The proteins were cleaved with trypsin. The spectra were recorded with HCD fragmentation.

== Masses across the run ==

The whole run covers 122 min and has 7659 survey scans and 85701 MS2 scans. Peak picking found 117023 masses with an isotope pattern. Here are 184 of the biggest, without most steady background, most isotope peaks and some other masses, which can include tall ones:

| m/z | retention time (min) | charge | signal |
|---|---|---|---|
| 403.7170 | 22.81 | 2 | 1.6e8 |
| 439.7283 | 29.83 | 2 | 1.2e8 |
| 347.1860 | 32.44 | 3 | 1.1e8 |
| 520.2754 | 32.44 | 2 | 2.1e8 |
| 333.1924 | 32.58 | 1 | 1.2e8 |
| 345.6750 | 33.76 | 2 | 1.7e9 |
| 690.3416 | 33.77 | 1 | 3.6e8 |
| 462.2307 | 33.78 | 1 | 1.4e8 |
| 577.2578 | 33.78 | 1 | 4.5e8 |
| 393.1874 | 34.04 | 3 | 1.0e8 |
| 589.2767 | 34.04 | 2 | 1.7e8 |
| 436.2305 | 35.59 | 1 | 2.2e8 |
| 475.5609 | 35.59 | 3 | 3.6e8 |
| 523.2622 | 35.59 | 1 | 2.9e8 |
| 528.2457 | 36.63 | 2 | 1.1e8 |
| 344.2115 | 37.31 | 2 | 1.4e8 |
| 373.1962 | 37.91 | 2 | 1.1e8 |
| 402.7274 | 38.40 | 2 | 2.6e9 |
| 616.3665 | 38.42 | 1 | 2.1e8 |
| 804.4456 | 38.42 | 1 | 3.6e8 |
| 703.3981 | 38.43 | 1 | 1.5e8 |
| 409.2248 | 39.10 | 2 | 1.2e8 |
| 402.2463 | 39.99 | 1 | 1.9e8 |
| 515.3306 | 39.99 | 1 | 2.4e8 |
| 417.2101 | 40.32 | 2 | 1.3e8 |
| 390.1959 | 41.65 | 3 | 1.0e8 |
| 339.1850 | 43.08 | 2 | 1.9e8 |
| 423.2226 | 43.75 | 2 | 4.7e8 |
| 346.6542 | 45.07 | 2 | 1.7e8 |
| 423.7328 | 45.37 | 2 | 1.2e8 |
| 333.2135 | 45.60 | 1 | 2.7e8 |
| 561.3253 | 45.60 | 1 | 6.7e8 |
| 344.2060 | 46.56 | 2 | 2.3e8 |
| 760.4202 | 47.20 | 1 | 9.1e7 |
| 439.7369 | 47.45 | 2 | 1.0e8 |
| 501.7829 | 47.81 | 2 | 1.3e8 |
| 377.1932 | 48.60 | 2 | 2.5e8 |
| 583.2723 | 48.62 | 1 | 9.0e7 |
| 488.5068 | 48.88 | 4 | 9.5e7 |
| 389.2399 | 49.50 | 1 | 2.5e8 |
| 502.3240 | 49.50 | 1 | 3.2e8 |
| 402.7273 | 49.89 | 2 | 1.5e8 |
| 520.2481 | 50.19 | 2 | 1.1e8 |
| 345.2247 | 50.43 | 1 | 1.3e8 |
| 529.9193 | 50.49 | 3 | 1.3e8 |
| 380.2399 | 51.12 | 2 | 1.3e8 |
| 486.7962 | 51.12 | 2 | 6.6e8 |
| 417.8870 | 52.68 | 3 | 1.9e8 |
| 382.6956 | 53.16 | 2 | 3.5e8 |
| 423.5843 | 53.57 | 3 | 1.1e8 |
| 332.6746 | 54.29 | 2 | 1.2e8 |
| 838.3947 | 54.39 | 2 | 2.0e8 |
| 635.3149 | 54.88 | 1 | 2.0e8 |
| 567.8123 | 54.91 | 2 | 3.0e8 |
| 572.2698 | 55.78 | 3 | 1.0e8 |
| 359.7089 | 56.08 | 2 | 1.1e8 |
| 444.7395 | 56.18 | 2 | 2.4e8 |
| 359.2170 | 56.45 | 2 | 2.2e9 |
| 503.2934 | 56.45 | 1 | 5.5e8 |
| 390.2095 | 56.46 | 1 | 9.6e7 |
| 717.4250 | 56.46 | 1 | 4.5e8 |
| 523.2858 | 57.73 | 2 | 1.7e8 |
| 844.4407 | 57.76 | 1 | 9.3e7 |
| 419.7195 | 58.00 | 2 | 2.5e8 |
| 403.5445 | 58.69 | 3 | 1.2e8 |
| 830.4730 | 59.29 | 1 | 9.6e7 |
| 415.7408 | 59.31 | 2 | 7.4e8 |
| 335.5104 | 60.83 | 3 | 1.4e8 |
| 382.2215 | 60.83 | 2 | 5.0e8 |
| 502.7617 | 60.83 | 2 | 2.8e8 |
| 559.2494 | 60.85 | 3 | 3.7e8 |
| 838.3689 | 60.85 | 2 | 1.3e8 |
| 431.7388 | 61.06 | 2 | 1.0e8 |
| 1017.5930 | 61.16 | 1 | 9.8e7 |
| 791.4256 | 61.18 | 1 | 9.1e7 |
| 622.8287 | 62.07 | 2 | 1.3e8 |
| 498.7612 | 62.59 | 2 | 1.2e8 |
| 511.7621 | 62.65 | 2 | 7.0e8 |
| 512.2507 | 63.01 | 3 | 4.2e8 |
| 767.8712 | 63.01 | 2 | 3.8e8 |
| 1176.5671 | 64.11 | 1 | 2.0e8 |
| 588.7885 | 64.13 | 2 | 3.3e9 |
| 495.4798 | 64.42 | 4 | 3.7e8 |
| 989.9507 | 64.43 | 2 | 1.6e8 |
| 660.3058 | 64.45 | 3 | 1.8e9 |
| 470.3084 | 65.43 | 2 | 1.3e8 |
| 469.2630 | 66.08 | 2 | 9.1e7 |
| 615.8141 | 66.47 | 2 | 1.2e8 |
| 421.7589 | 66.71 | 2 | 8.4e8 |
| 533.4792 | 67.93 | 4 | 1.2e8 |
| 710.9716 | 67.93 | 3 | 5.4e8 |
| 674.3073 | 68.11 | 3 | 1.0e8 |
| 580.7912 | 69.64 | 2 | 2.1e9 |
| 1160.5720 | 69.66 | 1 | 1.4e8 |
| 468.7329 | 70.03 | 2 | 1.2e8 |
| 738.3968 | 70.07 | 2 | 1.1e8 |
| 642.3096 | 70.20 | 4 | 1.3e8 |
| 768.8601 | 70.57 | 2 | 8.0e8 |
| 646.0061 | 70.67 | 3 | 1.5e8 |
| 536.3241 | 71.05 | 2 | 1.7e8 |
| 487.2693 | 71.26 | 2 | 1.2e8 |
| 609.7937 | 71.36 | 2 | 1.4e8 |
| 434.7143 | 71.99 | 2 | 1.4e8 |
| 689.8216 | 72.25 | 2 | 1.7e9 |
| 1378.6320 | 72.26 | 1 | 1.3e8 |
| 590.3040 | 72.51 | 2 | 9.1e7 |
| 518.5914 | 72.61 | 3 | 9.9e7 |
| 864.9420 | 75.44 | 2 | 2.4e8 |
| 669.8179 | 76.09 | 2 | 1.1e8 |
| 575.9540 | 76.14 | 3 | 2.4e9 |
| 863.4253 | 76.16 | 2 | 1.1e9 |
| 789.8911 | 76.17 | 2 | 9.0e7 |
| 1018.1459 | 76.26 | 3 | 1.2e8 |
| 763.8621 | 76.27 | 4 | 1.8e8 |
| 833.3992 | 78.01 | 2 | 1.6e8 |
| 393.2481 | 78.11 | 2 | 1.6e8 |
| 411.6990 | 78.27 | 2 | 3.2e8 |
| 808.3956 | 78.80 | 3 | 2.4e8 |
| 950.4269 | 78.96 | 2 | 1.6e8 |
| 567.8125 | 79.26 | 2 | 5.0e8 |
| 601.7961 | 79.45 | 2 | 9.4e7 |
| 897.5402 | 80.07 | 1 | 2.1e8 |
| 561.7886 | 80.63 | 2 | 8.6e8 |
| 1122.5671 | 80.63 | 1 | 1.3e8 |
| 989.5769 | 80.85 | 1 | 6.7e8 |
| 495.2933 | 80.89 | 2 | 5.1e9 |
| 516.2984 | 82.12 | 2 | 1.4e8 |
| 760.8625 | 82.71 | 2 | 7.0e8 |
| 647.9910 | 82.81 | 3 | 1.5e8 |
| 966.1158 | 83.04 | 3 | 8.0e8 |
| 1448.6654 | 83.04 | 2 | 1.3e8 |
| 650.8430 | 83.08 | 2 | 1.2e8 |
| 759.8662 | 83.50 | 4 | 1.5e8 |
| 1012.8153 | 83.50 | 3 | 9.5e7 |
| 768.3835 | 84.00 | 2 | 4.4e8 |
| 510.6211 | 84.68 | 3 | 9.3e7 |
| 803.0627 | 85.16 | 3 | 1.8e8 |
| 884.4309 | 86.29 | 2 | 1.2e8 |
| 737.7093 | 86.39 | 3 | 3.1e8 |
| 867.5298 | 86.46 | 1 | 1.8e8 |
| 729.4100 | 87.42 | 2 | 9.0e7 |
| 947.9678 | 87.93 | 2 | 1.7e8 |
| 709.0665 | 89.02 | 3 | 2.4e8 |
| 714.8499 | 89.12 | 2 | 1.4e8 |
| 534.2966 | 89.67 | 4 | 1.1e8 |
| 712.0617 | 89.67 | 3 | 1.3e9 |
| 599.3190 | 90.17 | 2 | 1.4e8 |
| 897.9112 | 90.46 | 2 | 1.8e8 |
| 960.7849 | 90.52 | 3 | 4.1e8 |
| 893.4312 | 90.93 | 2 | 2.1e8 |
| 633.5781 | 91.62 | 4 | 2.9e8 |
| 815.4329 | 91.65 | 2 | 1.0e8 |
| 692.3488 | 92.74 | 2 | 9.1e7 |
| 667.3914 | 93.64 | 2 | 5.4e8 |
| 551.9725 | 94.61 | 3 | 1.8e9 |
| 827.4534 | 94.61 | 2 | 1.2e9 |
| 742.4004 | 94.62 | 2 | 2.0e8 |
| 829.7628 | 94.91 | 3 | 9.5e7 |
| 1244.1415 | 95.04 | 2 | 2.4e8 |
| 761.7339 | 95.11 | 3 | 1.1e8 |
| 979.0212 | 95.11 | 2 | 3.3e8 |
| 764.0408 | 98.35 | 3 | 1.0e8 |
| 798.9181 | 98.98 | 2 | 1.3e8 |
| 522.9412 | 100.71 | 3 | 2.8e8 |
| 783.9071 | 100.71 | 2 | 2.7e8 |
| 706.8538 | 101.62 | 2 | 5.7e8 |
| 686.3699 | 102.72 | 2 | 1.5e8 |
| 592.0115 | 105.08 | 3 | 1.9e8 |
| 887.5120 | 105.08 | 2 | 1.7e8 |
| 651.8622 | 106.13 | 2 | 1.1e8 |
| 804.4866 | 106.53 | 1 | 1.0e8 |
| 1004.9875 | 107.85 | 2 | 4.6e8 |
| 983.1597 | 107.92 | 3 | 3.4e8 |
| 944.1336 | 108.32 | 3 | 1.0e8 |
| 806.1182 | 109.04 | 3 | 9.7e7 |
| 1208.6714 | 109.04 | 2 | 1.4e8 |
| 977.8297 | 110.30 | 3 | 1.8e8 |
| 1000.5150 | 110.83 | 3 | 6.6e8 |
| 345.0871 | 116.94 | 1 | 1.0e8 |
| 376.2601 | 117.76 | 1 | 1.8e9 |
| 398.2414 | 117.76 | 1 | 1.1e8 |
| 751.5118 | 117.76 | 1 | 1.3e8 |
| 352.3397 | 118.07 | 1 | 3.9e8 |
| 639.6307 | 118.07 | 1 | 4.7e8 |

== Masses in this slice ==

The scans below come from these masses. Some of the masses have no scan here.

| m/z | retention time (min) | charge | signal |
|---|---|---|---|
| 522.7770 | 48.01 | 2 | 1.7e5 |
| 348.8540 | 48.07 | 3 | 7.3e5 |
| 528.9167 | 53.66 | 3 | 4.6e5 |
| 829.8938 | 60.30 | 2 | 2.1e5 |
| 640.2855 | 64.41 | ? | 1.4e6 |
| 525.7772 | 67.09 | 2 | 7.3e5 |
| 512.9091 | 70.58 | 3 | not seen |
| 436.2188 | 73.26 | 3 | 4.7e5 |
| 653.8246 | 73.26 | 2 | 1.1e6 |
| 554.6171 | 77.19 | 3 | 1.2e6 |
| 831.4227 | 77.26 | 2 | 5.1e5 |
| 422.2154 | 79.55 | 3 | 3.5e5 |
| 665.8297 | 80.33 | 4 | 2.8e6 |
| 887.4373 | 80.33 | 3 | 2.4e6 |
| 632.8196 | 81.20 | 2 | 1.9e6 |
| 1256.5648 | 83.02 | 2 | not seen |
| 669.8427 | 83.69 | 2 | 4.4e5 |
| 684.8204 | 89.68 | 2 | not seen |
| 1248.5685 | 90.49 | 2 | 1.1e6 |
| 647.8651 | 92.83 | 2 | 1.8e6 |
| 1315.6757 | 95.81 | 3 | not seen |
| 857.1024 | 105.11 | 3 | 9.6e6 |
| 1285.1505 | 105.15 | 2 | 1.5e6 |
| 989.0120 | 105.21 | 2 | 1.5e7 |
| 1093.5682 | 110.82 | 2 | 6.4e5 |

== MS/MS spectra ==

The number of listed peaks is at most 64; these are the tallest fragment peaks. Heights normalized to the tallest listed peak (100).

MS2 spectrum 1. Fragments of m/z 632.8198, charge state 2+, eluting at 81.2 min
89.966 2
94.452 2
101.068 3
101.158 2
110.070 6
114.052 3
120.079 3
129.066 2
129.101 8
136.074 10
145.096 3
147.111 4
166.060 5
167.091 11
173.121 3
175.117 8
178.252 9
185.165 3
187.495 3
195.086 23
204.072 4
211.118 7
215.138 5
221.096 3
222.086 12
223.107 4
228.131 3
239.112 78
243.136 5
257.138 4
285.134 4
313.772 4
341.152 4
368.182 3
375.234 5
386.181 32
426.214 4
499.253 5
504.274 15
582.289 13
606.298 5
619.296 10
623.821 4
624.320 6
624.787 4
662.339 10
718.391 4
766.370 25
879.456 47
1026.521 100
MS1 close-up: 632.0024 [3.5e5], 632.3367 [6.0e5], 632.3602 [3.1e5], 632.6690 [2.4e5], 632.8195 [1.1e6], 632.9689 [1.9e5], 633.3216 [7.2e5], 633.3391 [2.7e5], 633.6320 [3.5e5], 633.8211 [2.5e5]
Top hit: THFLFDETVR
Confidence in the match: 0.65
Alternative assignments: THFIFDETVR - 0.35
Peak labels for the leading candidate:
110.070 imm. H
120.079 imm. F
175.117 y_1
211.118 a_2
239.112 b_2
257.138 internal HF-CO
285.134 internal HF
375.234 y_3
386.181 b_3
504.274 y_4
582.289 y_9^2+
619.296 y_5
623.821 parent-H2O^2+
766.370 y_6
879.456 y_7
1026.521 y_8

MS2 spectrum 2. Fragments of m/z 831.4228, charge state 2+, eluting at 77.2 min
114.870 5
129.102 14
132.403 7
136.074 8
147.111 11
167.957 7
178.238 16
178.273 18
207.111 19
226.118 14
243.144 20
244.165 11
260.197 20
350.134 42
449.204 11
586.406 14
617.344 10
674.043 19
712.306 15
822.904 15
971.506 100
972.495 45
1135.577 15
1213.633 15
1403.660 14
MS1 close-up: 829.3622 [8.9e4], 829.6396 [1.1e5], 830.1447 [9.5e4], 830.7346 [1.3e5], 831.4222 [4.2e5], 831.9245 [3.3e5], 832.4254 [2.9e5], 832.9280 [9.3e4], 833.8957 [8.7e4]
Top hit: SFDVNKPGAEIEDLK
Confidence in the match: 0.90
Peak labels:
129.102 y_1-H2O
147.111 y_1
207.111 a_2
226.118 internal PGA
243.144 internal NK
260.197 y_2
350.134 b_3
449.204 b_4
617.344 y_5
822.904 parent-NH3^2+
971.506 y_9
1213.633 y_11

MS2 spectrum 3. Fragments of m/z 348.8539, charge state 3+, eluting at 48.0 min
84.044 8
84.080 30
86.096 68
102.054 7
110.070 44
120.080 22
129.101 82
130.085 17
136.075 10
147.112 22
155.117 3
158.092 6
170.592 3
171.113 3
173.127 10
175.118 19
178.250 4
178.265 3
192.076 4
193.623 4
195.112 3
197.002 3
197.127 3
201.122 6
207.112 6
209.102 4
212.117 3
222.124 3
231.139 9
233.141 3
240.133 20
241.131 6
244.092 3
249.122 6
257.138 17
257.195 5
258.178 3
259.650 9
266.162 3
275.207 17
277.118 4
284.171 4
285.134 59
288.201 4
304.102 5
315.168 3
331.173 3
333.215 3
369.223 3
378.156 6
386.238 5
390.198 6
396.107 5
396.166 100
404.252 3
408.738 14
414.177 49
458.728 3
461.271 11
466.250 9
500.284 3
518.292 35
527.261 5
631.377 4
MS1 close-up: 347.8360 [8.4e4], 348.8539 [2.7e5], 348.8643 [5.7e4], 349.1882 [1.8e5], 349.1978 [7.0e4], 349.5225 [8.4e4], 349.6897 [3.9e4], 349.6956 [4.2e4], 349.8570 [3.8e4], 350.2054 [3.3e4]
Top hit: HFELGGEKK
Confidence in the match: 0.99
Peak labels:
84.044 imm. E-H2O
84.080 imm. K-NH3
86.096 imm. L/I
102.054 imm. E
110.070 imm. H
120.080 imm. F
129.101 y_1-H2O
130.085 y_1-NH3
147.112 y_1
171.113 internal LG
193.623 y_3-H2O^2+
231.139 y_4^2+
244.092 internal GGE
249.122 internal FE-CO
257.138 a_2
257.195 y_2-H2O
258.178 y_2-NH3
259.650 y_5^2+
275.207 y_2
277.118 internal FE
285.134 b_2
315.168 internal GEK
386.238 y_3-H2O
396.166 b_3-H2O
404.252 y_3
414.177 b_3
461.271 y_4
500.284 y_5-H2O
518.292 y_5
527.261 b_4
631.377 y_6

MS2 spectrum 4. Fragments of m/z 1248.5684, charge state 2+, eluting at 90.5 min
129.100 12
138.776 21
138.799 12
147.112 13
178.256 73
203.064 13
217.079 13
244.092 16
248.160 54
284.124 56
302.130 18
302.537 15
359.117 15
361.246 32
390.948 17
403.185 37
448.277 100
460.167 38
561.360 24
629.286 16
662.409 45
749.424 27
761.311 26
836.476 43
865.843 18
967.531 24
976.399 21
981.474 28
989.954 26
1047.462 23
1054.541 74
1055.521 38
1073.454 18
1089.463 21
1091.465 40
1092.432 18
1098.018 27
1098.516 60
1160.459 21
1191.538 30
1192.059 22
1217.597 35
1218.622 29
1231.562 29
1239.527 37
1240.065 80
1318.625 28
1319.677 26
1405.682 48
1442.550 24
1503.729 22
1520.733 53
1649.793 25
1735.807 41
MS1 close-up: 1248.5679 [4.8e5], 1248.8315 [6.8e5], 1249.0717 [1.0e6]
Top hit: DSVTDQDSKDSTYSMSSTLSLTK
Confidence in the match: 0.99
Peak labels:
129.100 y_1-H2O
147.112 y_1
203.064 b_2
244.092 internal DQ
248.160 y_2
284.124 b_3-H2O
302.130 b_3
359.117 internal DQD
361.246 y_3
403.185 b_4
448.277 y_4
460.167 internal TDQD
561.360 y_5
662.409 y_6
836.476 y_8
865.843 b_16-NH3^2+
967.531 y_9
981.474 y_18-NH3^2+
989.954 y_18^2+
1047.462 y_19^2+
1054.541 y_10
1073.454 b_10-H2O
1091.465 b_10
1098.018 y_20^2+
1098.516 y_20^2+ M+1
1160.459 b_11-H2O
1217.597 y_11
1240.065 parent-NH3^2+
1405.682 y_13
1520.733 y_14

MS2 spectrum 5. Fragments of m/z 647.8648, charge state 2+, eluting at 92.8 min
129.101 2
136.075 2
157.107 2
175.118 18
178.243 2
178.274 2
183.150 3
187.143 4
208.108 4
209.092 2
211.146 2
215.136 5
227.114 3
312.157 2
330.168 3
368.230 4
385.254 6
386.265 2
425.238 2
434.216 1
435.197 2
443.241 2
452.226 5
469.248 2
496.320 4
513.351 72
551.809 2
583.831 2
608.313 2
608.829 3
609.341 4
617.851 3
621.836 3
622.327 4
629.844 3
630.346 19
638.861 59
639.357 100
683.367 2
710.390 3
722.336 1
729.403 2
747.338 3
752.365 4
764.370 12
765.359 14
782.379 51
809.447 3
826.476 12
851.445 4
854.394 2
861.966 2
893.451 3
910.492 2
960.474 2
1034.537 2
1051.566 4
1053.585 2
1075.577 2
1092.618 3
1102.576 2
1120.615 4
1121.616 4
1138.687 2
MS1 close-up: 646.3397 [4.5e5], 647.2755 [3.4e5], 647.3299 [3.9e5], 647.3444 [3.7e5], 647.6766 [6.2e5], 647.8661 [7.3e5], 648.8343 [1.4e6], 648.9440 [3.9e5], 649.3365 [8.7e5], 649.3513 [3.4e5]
Top hit: QPSRPTDKPLR
Confidence in the match: 0.99
Peak labels:
157.107 y_1-H2O
175.118 y_1
208.108 b_2-H2O
209.092 b_2-NH3
368.230 y_3-NH3
385.254 y_3
452.226 b_4-NH3
469.248 b_4
496.320 y_4-NH3
513.351 y_4
551.809 b_10-H2O^2+
583.831 y_10^2+
638.861 parent-H2O^2+
639.357 parent-NH3^2+
764.370 b_7-H2O
765.359 b_7-NH3
782.379 b_7
809.447 y_7-NH3
826.476 y_7
893.451 b_8-NH3
1092.618 a_10
1120.615 b_10
1121.616 b_10 M+1

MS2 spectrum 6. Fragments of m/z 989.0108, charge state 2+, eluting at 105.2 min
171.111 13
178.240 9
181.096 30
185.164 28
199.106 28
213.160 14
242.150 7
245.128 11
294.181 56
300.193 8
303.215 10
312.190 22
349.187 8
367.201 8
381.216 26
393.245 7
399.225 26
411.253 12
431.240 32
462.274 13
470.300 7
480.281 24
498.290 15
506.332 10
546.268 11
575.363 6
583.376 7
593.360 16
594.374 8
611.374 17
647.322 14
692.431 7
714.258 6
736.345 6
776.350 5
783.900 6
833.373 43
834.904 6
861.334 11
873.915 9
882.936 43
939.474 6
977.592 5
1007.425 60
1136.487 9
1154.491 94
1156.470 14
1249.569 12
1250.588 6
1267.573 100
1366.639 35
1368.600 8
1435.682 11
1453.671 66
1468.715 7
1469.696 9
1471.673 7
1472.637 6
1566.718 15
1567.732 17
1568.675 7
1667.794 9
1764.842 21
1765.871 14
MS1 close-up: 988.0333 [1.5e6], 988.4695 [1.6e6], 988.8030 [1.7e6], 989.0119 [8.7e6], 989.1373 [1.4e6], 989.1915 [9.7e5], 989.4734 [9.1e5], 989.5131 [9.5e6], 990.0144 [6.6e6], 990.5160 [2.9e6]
Top hit: VLPTLSVLFC[+71.0371]GETDHFK
Confidence in the match: 0.40
Alternative assignments: none of these - 0.60
Peak labels:
171.111 internal PT-CO
181.096 internal PT-H2O
185.164 a_2
199.106 internal PT
213.160 b_2
294.181 y_2
300.193 internal LSV
312.190 internal LPT
393.245 b_4-H2O
399.225 internal PTLS
411.253 b_4
431.240 y_3
498.290 internal PTLSV
506.332 b_5-H2O
546.268 y_4
583.376 a_6
593.360 b_6-H2O
611.374 b_6
647.322 y_5
692.431 b_7-H2O
776.350 y_6
833.373 y_7
873.915 y_15-H2O^2+
882.936 y_15^2+
939.474 y_16^2+
1007.425 y_8
1136.487 y_9-H2O
1154.491 y_9
1249.569 y_10-H2O
1267.573 y_10
1366.639 y_11
1435.682 y_12-H2O
1453.671 y_12
1667.794 y_14
1764.842 y_15

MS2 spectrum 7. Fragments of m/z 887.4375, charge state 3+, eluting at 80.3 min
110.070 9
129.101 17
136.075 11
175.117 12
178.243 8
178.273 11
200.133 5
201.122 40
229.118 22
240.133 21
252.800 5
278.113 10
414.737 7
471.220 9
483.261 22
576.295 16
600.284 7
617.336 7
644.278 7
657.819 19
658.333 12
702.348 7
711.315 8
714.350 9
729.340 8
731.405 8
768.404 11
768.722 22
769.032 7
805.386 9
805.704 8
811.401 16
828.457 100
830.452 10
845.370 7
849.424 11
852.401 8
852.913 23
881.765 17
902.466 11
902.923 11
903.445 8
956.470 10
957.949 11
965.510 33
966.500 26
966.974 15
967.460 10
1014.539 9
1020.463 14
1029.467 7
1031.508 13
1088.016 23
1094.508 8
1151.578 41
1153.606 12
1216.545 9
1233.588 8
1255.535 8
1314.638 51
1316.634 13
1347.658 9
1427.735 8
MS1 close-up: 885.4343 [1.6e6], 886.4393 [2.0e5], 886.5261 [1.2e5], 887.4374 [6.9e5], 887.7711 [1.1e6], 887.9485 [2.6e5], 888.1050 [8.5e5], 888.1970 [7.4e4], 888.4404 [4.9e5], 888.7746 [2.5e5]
Top hit: DIEKNEQVYNIYGEHPNSELLR
Confidence in the match: 0.99
Peak labels:
110.070 imm. H
136.075 imm. Y
175.117 y_1
201.122 a_2
229.118 b_2
278.113 internal YN
414.737 y_7^2+
471.220 internal NEQV
483.261 y_8^2+
576.295 y_10^2+
657.819 y_11^2+
729.340 b_6
731.405 y_6
811.401 y_20^3+
828.457 y_7
852.913 y_14^2+
881.765 parent-NH3^3+
902.466 y_15^2+
956.470 b_8
965.510 y_8
966.500 y_16^2+
1088.016 y_18^2+
1151.578 y_10
1216.545 b_10-NH3
1233.588 b_10
1314.638 y_11
1427.735 y_12

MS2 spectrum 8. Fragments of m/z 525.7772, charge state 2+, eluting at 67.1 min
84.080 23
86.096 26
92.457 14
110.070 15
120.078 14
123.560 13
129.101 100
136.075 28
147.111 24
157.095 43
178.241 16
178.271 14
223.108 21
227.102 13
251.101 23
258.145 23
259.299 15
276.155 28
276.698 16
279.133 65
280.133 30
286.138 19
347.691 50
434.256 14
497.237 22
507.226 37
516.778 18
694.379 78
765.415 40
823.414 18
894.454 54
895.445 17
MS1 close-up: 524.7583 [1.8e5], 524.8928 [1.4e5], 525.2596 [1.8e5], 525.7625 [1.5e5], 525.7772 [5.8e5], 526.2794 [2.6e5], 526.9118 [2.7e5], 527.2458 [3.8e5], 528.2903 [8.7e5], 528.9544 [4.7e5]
Top hit: GVEAPYSSLK
Confidence in the match: 0.99
Peak labels:
84.080 imm. K-NH3
86.096 imm. L/I
129.101 a_2
136.075 imm. Y
147.111 y_1
157.095 b_2
223.108 internal YS-CO
251.101 internal YS
258.145 a_3
286.138 b_3
347.691 y_6^2+
434.256 y_4
516.778 parent-H2O^2+
694.379 y_6
765.415 y_7
894.454 y_8

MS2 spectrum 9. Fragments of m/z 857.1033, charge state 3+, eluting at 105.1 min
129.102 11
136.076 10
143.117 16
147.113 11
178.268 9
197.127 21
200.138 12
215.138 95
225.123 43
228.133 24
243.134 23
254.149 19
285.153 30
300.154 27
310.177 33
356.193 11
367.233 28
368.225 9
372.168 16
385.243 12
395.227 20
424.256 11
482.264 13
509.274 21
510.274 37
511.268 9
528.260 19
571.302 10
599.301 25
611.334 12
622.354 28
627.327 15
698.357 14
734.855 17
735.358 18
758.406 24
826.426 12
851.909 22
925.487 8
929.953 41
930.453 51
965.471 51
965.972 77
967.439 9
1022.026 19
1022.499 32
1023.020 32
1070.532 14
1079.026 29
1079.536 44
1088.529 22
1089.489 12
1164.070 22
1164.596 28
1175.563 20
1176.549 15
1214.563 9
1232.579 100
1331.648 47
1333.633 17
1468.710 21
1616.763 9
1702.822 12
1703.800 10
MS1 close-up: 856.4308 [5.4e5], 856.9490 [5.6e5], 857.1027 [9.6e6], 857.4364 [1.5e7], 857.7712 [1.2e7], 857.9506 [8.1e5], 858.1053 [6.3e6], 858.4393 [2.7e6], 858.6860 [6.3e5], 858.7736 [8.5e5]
Top hit: ELGLNLAGVSFHVGSGASDFTSLYK
Confidence in the match: 0.99
Peak labels:
129.102 y_1-H2O
136.076 imm. Y
147.113 y_1
200.138 internal LN-CO
215.138 a_2
225.123 b_2-H2O
228.133 internal LN
243.134 b_2
300.154 b_3
310.177 y_2
356.193 internal NLAG
372.168 internal SFH
395.227 b_4-H2O
509.274 b_5-H2O
611.334 y_5
622.354 b_6-H2O
734.855 y_14^2+
735.358 y_14^2+ M+1
758.406 y_6
851.909 y_16^2+
929.953 y_18^2+
930.453 y_18^2+ M+1
965.471 y_19^2+
965.972 y_19^2+ M+1
1022.026 y_20^2+
1079.026 y_21^2+
1079.536 y_21^2+ M+1
1088.529 y_10
1175.563 y_11
1214.563 y_12-H2O
1232.579 y_12
1331.648 y_13
1468.710 y_14
1702.822 y_16

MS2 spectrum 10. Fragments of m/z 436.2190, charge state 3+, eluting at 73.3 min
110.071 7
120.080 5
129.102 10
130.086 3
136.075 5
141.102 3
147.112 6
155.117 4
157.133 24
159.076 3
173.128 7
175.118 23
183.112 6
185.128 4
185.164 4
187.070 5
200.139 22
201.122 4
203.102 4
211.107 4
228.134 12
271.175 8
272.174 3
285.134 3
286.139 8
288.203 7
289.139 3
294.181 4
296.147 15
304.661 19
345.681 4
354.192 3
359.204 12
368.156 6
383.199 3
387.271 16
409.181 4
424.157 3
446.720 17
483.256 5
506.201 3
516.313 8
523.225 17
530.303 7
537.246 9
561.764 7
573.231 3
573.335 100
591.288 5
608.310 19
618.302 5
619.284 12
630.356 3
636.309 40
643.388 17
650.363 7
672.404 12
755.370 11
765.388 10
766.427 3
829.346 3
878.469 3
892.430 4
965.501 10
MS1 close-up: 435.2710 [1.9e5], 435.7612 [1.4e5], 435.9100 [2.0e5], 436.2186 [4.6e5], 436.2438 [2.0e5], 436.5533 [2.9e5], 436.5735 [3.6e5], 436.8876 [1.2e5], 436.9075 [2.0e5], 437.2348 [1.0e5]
Top hit: AITEHFADQFK
Confidence in the match: 0.99
Peak labels:
110.071 imm. H
120.080 imm. F
129.102 y_1-H2O
130.086 y_1-NH3
147.112 y_1
157.133 a_2
185.128 b_2
294.181 y_2
368.156 internal TEH
446.720 y_7^2+
561.764 y_9^2+
608.310 y_5
618.302 y_10^2+
755.370 y_6
892.430 y_7
Likely also present: INISIDYKPSR (3+, m/z 435.91): y_1 175.118, b_2 228.134, y_3 359.204, y_5 650.363, y_6 765.388, y_7 878.469, y_8 965.501

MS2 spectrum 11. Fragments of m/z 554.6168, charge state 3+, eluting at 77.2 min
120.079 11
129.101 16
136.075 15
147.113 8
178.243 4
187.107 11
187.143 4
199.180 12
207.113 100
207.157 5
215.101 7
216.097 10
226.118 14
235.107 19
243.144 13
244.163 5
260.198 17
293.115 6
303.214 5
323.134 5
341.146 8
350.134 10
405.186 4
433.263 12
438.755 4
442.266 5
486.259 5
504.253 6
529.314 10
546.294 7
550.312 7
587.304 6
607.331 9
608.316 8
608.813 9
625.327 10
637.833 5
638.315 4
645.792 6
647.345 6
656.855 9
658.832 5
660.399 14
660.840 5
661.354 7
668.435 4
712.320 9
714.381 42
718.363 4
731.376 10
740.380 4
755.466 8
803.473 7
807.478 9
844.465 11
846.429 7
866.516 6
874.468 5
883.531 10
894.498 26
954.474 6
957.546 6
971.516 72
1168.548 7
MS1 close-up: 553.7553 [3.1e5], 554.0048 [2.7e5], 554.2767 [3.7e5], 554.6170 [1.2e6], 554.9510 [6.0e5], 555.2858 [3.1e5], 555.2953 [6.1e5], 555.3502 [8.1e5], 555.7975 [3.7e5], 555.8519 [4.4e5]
The same neutral mass as scan 2, at another charge and at about the same time. Recurring here: scan 2's b_3, y_1, y_2 and y_9.
Top hit: SFDVNKPGAEIEDLK
Confidence in the match: 0.99
Peak labels:
120.079 imm. F
129.101 y_1-H2O
147.113 y_1
207.113 a_2
226.118 internal PGA
235.107 b_2
260.198 y_2
350.134 b_3
486.259 y_9^2+
550.312 y_10^2+
607.331 y_11^2+
656.855 y_12^2+
714.381 y_13^2+
874.468 y_8
954.474 y_9-NH3
971.516 y_9

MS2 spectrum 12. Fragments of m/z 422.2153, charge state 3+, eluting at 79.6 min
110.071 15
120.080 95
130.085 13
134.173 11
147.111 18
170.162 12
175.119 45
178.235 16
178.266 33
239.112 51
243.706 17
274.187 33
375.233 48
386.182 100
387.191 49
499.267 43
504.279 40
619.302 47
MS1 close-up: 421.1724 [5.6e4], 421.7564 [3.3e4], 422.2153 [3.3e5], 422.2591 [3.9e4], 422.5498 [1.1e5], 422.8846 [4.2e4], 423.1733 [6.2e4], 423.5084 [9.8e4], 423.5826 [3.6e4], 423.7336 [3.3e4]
Top hit: THFLFDETVR
Confidence in the match: 0.65
Alternative assignments: THFIFDETVR - 0.35
Peak labels for the leading candidate:
110.071 imm. H
120.080 imm. F
175.119 y_1
239.112 b_2
274.187 y_2
375.233 y_3
386.182 b_3
499.267 b_4
504.279 y_4
619.302 y_5

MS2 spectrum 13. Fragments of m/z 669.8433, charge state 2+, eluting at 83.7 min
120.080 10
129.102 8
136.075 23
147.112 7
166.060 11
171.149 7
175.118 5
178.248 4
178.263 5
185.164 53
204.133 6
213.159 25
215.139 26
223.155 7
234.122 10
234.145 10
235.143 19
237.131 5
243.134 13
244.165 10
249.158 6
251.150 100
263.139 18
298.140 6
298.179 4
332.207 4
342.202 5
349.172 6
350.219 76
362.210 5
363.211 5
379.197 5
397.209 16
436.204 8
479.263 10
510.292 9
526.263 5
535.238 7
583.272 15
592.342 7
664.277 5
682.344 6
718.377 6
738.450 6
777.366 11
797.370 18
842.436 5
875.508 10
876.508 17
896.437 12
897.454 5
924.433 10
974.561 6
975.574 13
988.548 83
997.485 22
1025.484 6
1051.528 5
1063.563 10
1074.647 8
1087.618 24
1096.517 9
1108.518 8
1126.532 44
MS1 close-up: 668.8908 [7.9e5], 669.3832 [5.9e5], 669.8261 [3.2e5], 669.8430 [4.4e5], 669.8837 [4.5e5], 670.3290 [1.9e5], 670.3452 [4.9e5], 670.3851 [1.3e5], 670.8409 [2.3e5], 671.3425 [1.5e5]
Top hit: VIETVDVFSDSK
Confidence in the match: 0.99
Peak labels:
120.080 imm. F
129.102 y_1-H2O
147.112 y_1
185.164 a_2
213.159 b_2
234.145 y_2
342.202 b_3
349.172 y_3
436.204 y_4
583.272 y_5
682.344 y_6
797.370 y_7
896.437 y_8
997.485 y_9
1108.518 y_10-H2O
1126.532 y_10

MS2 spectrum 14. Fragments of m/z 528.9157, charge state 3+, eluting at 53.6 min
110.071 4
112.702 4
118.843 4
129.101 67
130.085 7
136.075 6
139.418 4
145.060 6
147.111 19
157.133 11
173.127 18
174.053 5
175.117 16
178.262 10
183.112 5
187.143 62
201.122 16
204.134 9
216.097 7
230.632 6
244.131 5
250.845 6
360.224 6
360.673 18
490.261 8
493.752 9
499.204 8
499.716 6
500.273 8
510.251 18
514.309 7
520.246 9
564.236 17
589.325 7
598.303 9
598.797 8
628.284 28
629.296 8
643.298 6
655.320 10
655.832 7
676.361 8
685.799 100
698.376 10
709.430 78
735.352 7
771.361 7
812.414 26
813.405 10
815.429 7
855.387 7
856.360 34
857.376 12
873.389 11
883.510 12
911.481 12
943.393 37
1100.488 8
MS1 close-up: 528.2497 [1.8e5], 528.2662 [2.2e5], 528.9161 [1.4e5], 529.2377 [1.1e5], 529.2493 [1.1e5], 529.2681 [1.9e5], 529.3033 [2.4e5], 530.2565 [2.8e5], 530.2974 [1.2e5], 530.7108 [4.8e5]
Top hit: TIDKEYDMEERR
Confidence in the match: 0.99
Peak labels:
136.075 imm. Y
175.117 y_1
187.143 a_2
230.632 y_3^2+
360.673 y_5^2+
499.716 y_7^2+
564.236 y_8^2+
628.284 y_9^2+
685.799 y_10^2+

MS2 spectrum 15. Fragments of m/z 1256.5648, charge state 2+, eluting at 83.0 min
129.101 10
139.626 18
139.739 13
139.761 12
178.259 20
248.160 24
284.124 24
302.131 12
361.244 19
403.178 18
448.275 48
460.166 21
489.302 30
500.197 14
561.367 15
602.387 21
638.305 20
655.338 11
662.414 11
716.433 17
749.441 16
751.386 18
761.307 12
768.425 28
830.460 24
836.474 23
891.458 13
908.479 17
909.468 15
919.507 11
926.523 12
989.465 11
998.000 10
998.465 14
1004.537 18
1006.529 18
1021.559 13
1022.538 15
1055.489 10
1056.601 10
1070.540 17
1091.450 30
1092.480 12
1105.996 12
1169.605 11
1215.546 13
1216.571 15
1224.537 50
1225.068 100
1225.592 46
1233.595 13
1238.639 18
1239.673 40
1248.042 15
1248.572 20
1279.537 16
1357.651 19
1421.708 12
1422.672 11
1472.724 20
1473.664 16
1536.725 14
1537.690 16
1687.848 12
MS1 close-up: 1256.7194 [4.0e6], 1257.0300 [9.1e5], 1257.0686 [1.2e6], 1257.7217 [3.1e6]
Compared with scan 4, this peptide measures about 15.99 Da heavier. Shared peaks include that scan's b_4, b_10, y_2, y_3, y_4, y_5, y_6 and y_8. Shifted by that mass, divided by the ion's charge: that scan's y_10 to 1070.540, y_11 to 1233.595, y_14 to 1536.725, y_20^2+ to 1105.996.
Top hit: DSVTDQDSKDSTYSM[+15.9949]SSTLSLTK
Confidence in the match: 0.99
Peak labels:
129.101 y_1-H2O
248.160 y_2
284.124 b_3-H2O
302.131 b_3
361.244 y_3
403.178 b_4
448.275 y_4
460.166 internal TDQD
500.197 b_5-H2O
561.367 y_5
662.414 y_6
749.441 y_7
761.307 b_7
836.474 y_8
919.507 y_9-CH4SO
989.465 y_18-NH3^2+
1055.489 y_19^2+
1070.540 y_10
1091.450 b_10
1105.996 y_20^2+
1169.605 y_11-CH4SO
1216.571 y_11-NH3
1233.595 y_11
1248.042 parent-NH3^2+
1279.537 b_12
1421.708 y_13
1536.725 y_14
1687.848 y_16-CH4SO

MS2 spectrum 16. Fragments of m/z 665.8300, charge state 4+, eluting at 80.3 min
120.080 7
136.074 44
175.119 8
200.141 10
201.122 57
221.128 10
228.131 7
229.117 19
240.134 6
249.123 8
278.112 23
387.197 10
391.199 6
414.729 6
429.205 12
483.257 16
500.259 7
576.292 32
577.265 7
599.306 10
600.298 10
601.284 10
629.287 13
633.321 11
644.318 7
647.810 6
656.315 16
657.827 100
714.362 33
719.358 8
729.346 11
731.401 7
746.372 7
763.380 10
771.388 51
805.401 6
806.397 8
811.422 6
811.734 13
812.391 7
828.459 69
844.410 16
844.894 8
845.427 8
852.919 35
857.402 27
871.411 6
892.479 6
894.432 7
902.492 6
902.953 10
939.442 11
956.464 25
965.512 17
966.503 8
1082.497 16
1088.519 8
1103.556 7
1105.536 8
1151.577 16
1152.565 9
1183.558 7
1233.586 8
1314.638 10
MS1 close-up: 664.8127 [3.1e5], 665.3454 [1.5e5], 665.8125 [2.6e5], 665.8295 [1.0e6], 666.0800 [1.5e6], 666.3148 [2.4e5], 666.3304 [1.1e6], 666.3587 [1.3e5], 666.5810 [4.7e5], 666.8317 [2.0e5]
Same neutral mass as scan 7, in a different charge state and at about the same time. The peaks in common include that scan's y_8, y_8^2+, y_10, y_10^2+, y_11, y_11^2+, y_14^2+ and y_16^2+.
Top hit: DIEKNEQVYNIYGEHPNSELLR
Confidence in the match: 0.99
Peak labels:
136.074 imm. Y
175.119 y_1
201.122 a_2
229.117 b_2
278.112 internal YN
391.199 internal QVY
414.729 y_7^2+
429.205 b_7^2+
483.257 y_8^2+
576.292 y_10^2+
600.298 b_5
657.827 y_11^2+
714.362 y_12^2+
729.346 b_6
731.401 y_6
746.372 b_12-H2O^2+
771.388 y_13^2+
811.422 y_7-NH3
828.459 y_7
844.410 y_14-NH3^2+
852.919 y_14^2+
857.402 b_7
939.442 b_8-NH3
956.464 b_8
965.512 y_8
966.503 y_16^2+
1151.577 y_10
1233.586 b_10
1314.638 y_11

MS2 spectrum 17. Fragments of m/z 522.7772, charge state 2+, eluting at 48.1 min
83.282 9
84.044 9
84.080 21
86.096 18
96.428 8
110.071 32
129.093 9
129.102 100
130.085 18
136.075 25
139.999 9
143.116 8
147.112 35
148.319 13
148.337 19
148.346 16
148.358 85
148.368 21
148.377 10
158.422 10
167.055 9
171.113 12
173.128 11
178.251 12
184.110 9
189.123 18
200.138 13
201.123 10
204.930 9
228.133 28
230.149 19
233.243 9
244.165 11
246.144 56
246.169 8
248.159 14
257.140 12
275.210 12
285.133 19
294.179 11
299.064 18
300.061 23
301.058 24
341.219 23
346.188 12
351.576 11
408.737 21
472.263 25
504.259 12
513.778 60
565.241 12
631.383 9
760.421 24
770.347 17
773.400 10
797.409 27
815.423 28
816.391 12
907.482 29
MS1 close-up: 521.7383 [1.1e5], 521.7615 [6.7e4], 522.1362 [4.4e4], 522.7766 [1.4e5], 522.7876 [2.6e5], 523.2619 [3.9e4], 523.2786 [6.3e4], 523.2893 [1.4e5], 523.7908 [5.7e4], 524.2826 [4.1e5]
Same neutral mass as scan 3, at another charge and at about the same time. The peaks in common include that scan's b_2, y_1, y_2 and y_6.
Top hit: HFELGGEKK
Confidence in the match: 0.98
Peak labels:
84.044 imm. E-H2O
84.080 imm. K-NH3
86.096 imm. L/I
110.071 imm. H
129.102 y_1-H2O
130.085 y_1-NH3
147.112 y_1
228.133 internal LGG
257.140 a_2
275.210 y_2
285.133 b_2
513.778 parent-H2O^2+
631.383 y_6
760.421 y_7
770.347 b_7
907.482 y_8

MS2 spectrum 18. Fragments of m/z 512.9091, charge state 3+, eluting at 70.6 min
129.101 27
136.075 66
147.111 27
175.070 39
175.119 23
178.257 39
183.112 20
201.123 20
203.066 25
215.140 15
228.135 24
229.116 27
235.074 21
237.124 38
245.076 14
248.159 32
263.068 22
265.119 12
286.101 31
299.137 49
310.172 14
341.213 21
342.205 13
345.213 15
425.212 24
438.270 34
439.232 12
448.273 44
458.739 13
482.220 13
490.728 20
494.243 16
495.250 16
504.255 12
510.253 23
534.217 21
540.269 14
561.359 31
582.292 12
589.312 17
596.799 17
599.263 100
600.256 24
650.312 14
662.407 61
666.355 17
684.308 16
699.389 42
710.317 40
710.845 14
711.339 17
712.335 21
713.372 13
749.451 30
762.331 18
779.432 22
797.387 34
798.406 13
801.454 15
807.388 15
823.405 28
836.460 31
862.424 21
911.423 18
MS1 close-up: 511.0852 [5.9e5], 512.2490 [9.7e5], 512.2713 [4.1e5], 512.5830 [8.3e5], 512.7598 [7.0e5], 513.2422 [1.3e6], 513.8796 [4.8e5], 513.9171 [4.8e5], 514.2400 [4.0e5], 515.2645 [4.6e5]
Against scan 15, the neutral mass is about 975.41 Da lighter. The peaks in common include that scan's y_2, y_4, y_5, y_6, y_7 and y_8.
Top hit: DSTYSM[+15.9949]SSTLSLTK
Confidence in the match: 0.99
Peak labels:
129.101 y_1-H2O
136.075 imm. Y
147.111 y_1
175.070 a_2
203.066 b_2
248.159 y_2
286.101 b_3-H2O
448.273 y_4
561.359 y_5
662.407 y_6
711.339 y_13^2+
749.451 y_7
836.460 y_8

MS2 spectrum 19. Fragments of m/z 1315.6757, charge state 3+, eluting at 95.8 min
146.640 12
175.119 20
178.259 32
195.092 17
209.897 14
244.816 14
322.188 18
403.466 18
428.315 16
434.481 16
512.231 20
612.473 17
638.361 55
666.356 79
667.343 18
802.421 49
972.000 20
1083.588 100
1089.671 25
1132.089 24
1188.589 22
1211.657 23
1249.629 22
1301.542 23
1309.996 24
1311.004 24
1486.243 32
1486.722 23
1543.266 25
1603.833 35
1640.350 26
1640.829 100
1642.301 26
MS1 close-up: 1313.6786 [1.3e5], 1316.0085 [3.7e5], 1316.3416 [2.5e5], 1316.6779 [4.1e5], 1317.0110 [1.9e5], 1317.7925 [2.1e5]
Top hit: LSALSGHPVIWVATHDSIGVGEDGPTHQPIETLAHFR
Confidence in the match: 0.60
Alternative assignments: none of these - 0.40
Peak labels:
175.119 y_1
322.188 y_2
638.361 a_7
666.356 b_7
802.421 y_14^2+
1083.588 y_9
1188.589 y_22^2+
1211.657 y_10
1309.996 parent-NH3^3+
1603.833 y_14
1640.350 y_30^2+

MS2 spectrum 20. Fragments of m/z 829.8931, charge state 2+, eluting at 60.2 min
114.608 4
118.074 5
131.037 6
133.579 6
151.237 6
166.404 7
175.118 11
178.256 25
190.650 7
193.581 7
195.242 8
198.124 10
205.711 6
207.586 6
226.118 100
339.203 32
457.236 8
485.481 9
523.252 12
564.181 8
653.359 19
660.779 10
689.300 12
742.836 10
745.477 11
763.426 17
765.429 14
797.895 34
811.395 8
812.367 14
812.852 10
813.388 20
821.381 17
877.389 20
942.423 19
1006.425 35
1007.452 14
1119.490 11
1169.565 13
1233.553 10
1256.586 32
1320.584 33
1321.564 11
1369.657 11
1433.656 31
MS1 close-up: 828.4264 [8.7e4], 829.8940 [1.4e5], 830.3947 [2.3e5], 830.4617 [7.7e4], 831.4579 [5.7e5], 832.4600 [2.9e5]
Top hit: PQISNIESTGSGGM[+15.9949]HK
Confidence in the match: 0.90
Peak labels:
198.124 a_2
226.118 b_2
339.203 b_3
523.252 b_5-NH3
653.359 b_6
689.300 y_7
797.895 parent-CH4SO^2+
813.388 y_9-CH4SO
821.381 parent-NH3^2+
877.389 y_9
942.423 y_10-CH4SO
1006.425 y_10
1119.490 y_11
1233.553 y_12
1256.586 y_13-CH4SO
1320.584 y_13
1433.656 y_14

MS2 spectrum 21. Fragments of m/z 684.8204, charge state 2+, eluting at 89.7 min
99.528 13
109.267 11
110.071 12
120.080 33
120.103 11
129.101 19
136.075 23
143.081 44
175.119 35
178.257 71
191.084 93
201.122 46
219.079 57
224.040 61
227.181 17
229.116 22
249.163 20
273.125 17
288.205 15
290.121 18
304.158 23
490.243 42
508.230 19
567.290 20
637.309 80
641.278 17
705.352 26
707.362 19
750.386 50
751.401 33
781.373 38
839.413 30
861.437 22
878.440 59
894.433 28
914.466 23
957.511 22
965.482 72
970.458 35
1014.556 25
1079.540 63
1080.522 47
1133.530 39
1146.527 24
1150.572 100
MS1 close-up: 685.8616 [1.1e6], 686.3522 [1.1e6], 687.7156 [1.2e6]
Top hit: SMANSQLFWER
Confidence in the match: 0.99
Peak labels:
120.080 imm. F
175.119 y_1
191.084 a_2
219.079 b_2
290.121 b_3
304.158 y_2
490.243 y_3
637.309 y_4
750.386 y_5
861.437 y_6-NH3
878.440 y_6
965.482 y_7
1079.540 y_8
1133.530 y_9-NH3
1150.572 y_9

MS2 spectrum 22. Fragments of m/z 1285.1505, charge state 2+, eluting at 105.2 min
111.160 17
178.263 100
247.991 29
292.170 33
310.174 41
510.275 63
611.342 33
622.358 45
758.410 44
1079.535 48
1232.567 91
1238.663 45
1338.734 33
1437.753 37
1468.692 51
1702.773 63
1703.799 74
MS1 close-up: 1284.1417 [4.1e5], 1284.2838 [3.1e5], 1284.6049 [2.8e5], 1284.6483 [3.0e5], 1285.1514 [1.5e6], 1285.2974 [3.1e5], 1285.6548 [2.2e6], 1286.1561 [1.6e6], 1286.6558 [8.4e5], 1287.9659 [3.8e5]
The same neutral mass as scan 9, in a different charge state and at about the same time. Recurring here: that scan's y_2, y_5, y_6, y_12 and y_14.
Top hit: ELGLNLAGVSFHVGSGASDFTSLYK
Confidence in the match: 0.90
Peak labels:
310.174 y_2
611.342 y_5
622.358 b_6-H2O
758.410 y_6
1232.567 y_12
1238.663 b_12
1468.692 y_14
1702.773 y_16

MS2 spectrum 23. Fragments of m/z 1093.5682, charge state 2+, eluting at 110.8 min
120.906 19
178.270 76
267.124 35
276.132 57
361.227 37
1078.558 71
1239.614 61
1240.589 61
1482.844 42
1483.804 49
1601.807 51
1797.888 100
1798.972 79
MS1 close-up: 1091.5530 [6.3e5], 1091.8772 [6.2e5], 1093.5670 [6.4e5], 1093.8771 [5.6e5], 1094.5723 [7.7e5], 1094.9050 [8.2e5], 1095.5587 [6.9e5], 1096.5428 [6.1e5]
Top hit: AFGIPVNTFSSEVVTLWYR
Confidence in the match: 0.60
Alternative assignments: none of these - 0.40
Peak labels:
276.132 b_3
1239.614 y_10
1601.807 y_13
1797.888 y_15

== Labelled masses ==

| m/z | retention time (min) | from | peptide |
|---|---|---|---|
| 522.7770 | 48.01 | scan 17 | HFELGGEKK |
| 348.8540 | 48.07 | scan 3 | HFELGGEKK |
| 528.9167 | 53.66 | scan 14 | TIDKEYDMEERR |
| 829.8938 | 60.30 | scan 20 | PQISNIESTGSGGM[+15.9949]HK |
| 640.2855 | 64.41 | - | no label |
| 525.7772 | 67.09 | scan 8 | GVEAPYSSLK |
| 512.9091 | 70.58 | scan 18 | DSTYSM[+15.9949]SSTLSLTK |
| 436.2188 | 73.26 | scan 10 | AITEHFADQFK |
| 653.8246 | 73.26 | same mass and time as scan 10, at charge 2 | AITEHFADQFK |
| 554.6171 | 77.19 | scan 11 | SFDVNKPGAEIEDLK |
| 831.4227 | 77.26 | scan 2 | SFDVNKPGAEIEDLK |
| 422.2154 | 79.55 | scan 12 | THFLFDETVR (I or L uncertain) |
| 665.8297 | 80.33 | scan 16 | DIEKNEQVYNIYGEHPNSELLR |
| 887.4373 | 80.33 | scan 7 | DIEKNEQVYNIYGEHPNSELLR |
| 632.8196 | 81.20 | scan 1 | THFLFDETVR (I or L uncertain) |
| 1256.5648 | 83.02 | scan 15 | DSVTDQDSKDSTYSM[+15.9949]SSTLSLTK |
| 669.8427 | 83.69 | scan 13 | VIETVDVFSDSK |
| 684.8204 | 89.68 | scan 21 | SMANSQLFWER |
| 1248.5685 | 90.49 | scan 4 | DSVTDQDSKDSTYSMSSTLSLTK |
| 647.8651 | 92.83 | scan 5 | QPSRPTDKPLR |
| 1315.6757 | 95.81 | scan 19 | LSALSGHPVIWVATHDSIGVGEDGPTHQPIETLAHFR (uncertain) |
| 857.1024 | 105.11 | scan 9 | ELGLNLAGVSFHVGSGASDFTSLYK |
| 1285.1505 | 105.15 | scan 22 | ELGLNLAGVSFHVGSGASDFTSLYK |
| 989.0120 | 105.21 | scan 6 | VLPTLSVLFC[+71.0371]GETDHFK (only a guess) |
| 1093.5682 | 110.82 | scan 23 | AFGIPVNTFSSEVVTLWYR (uncertain) |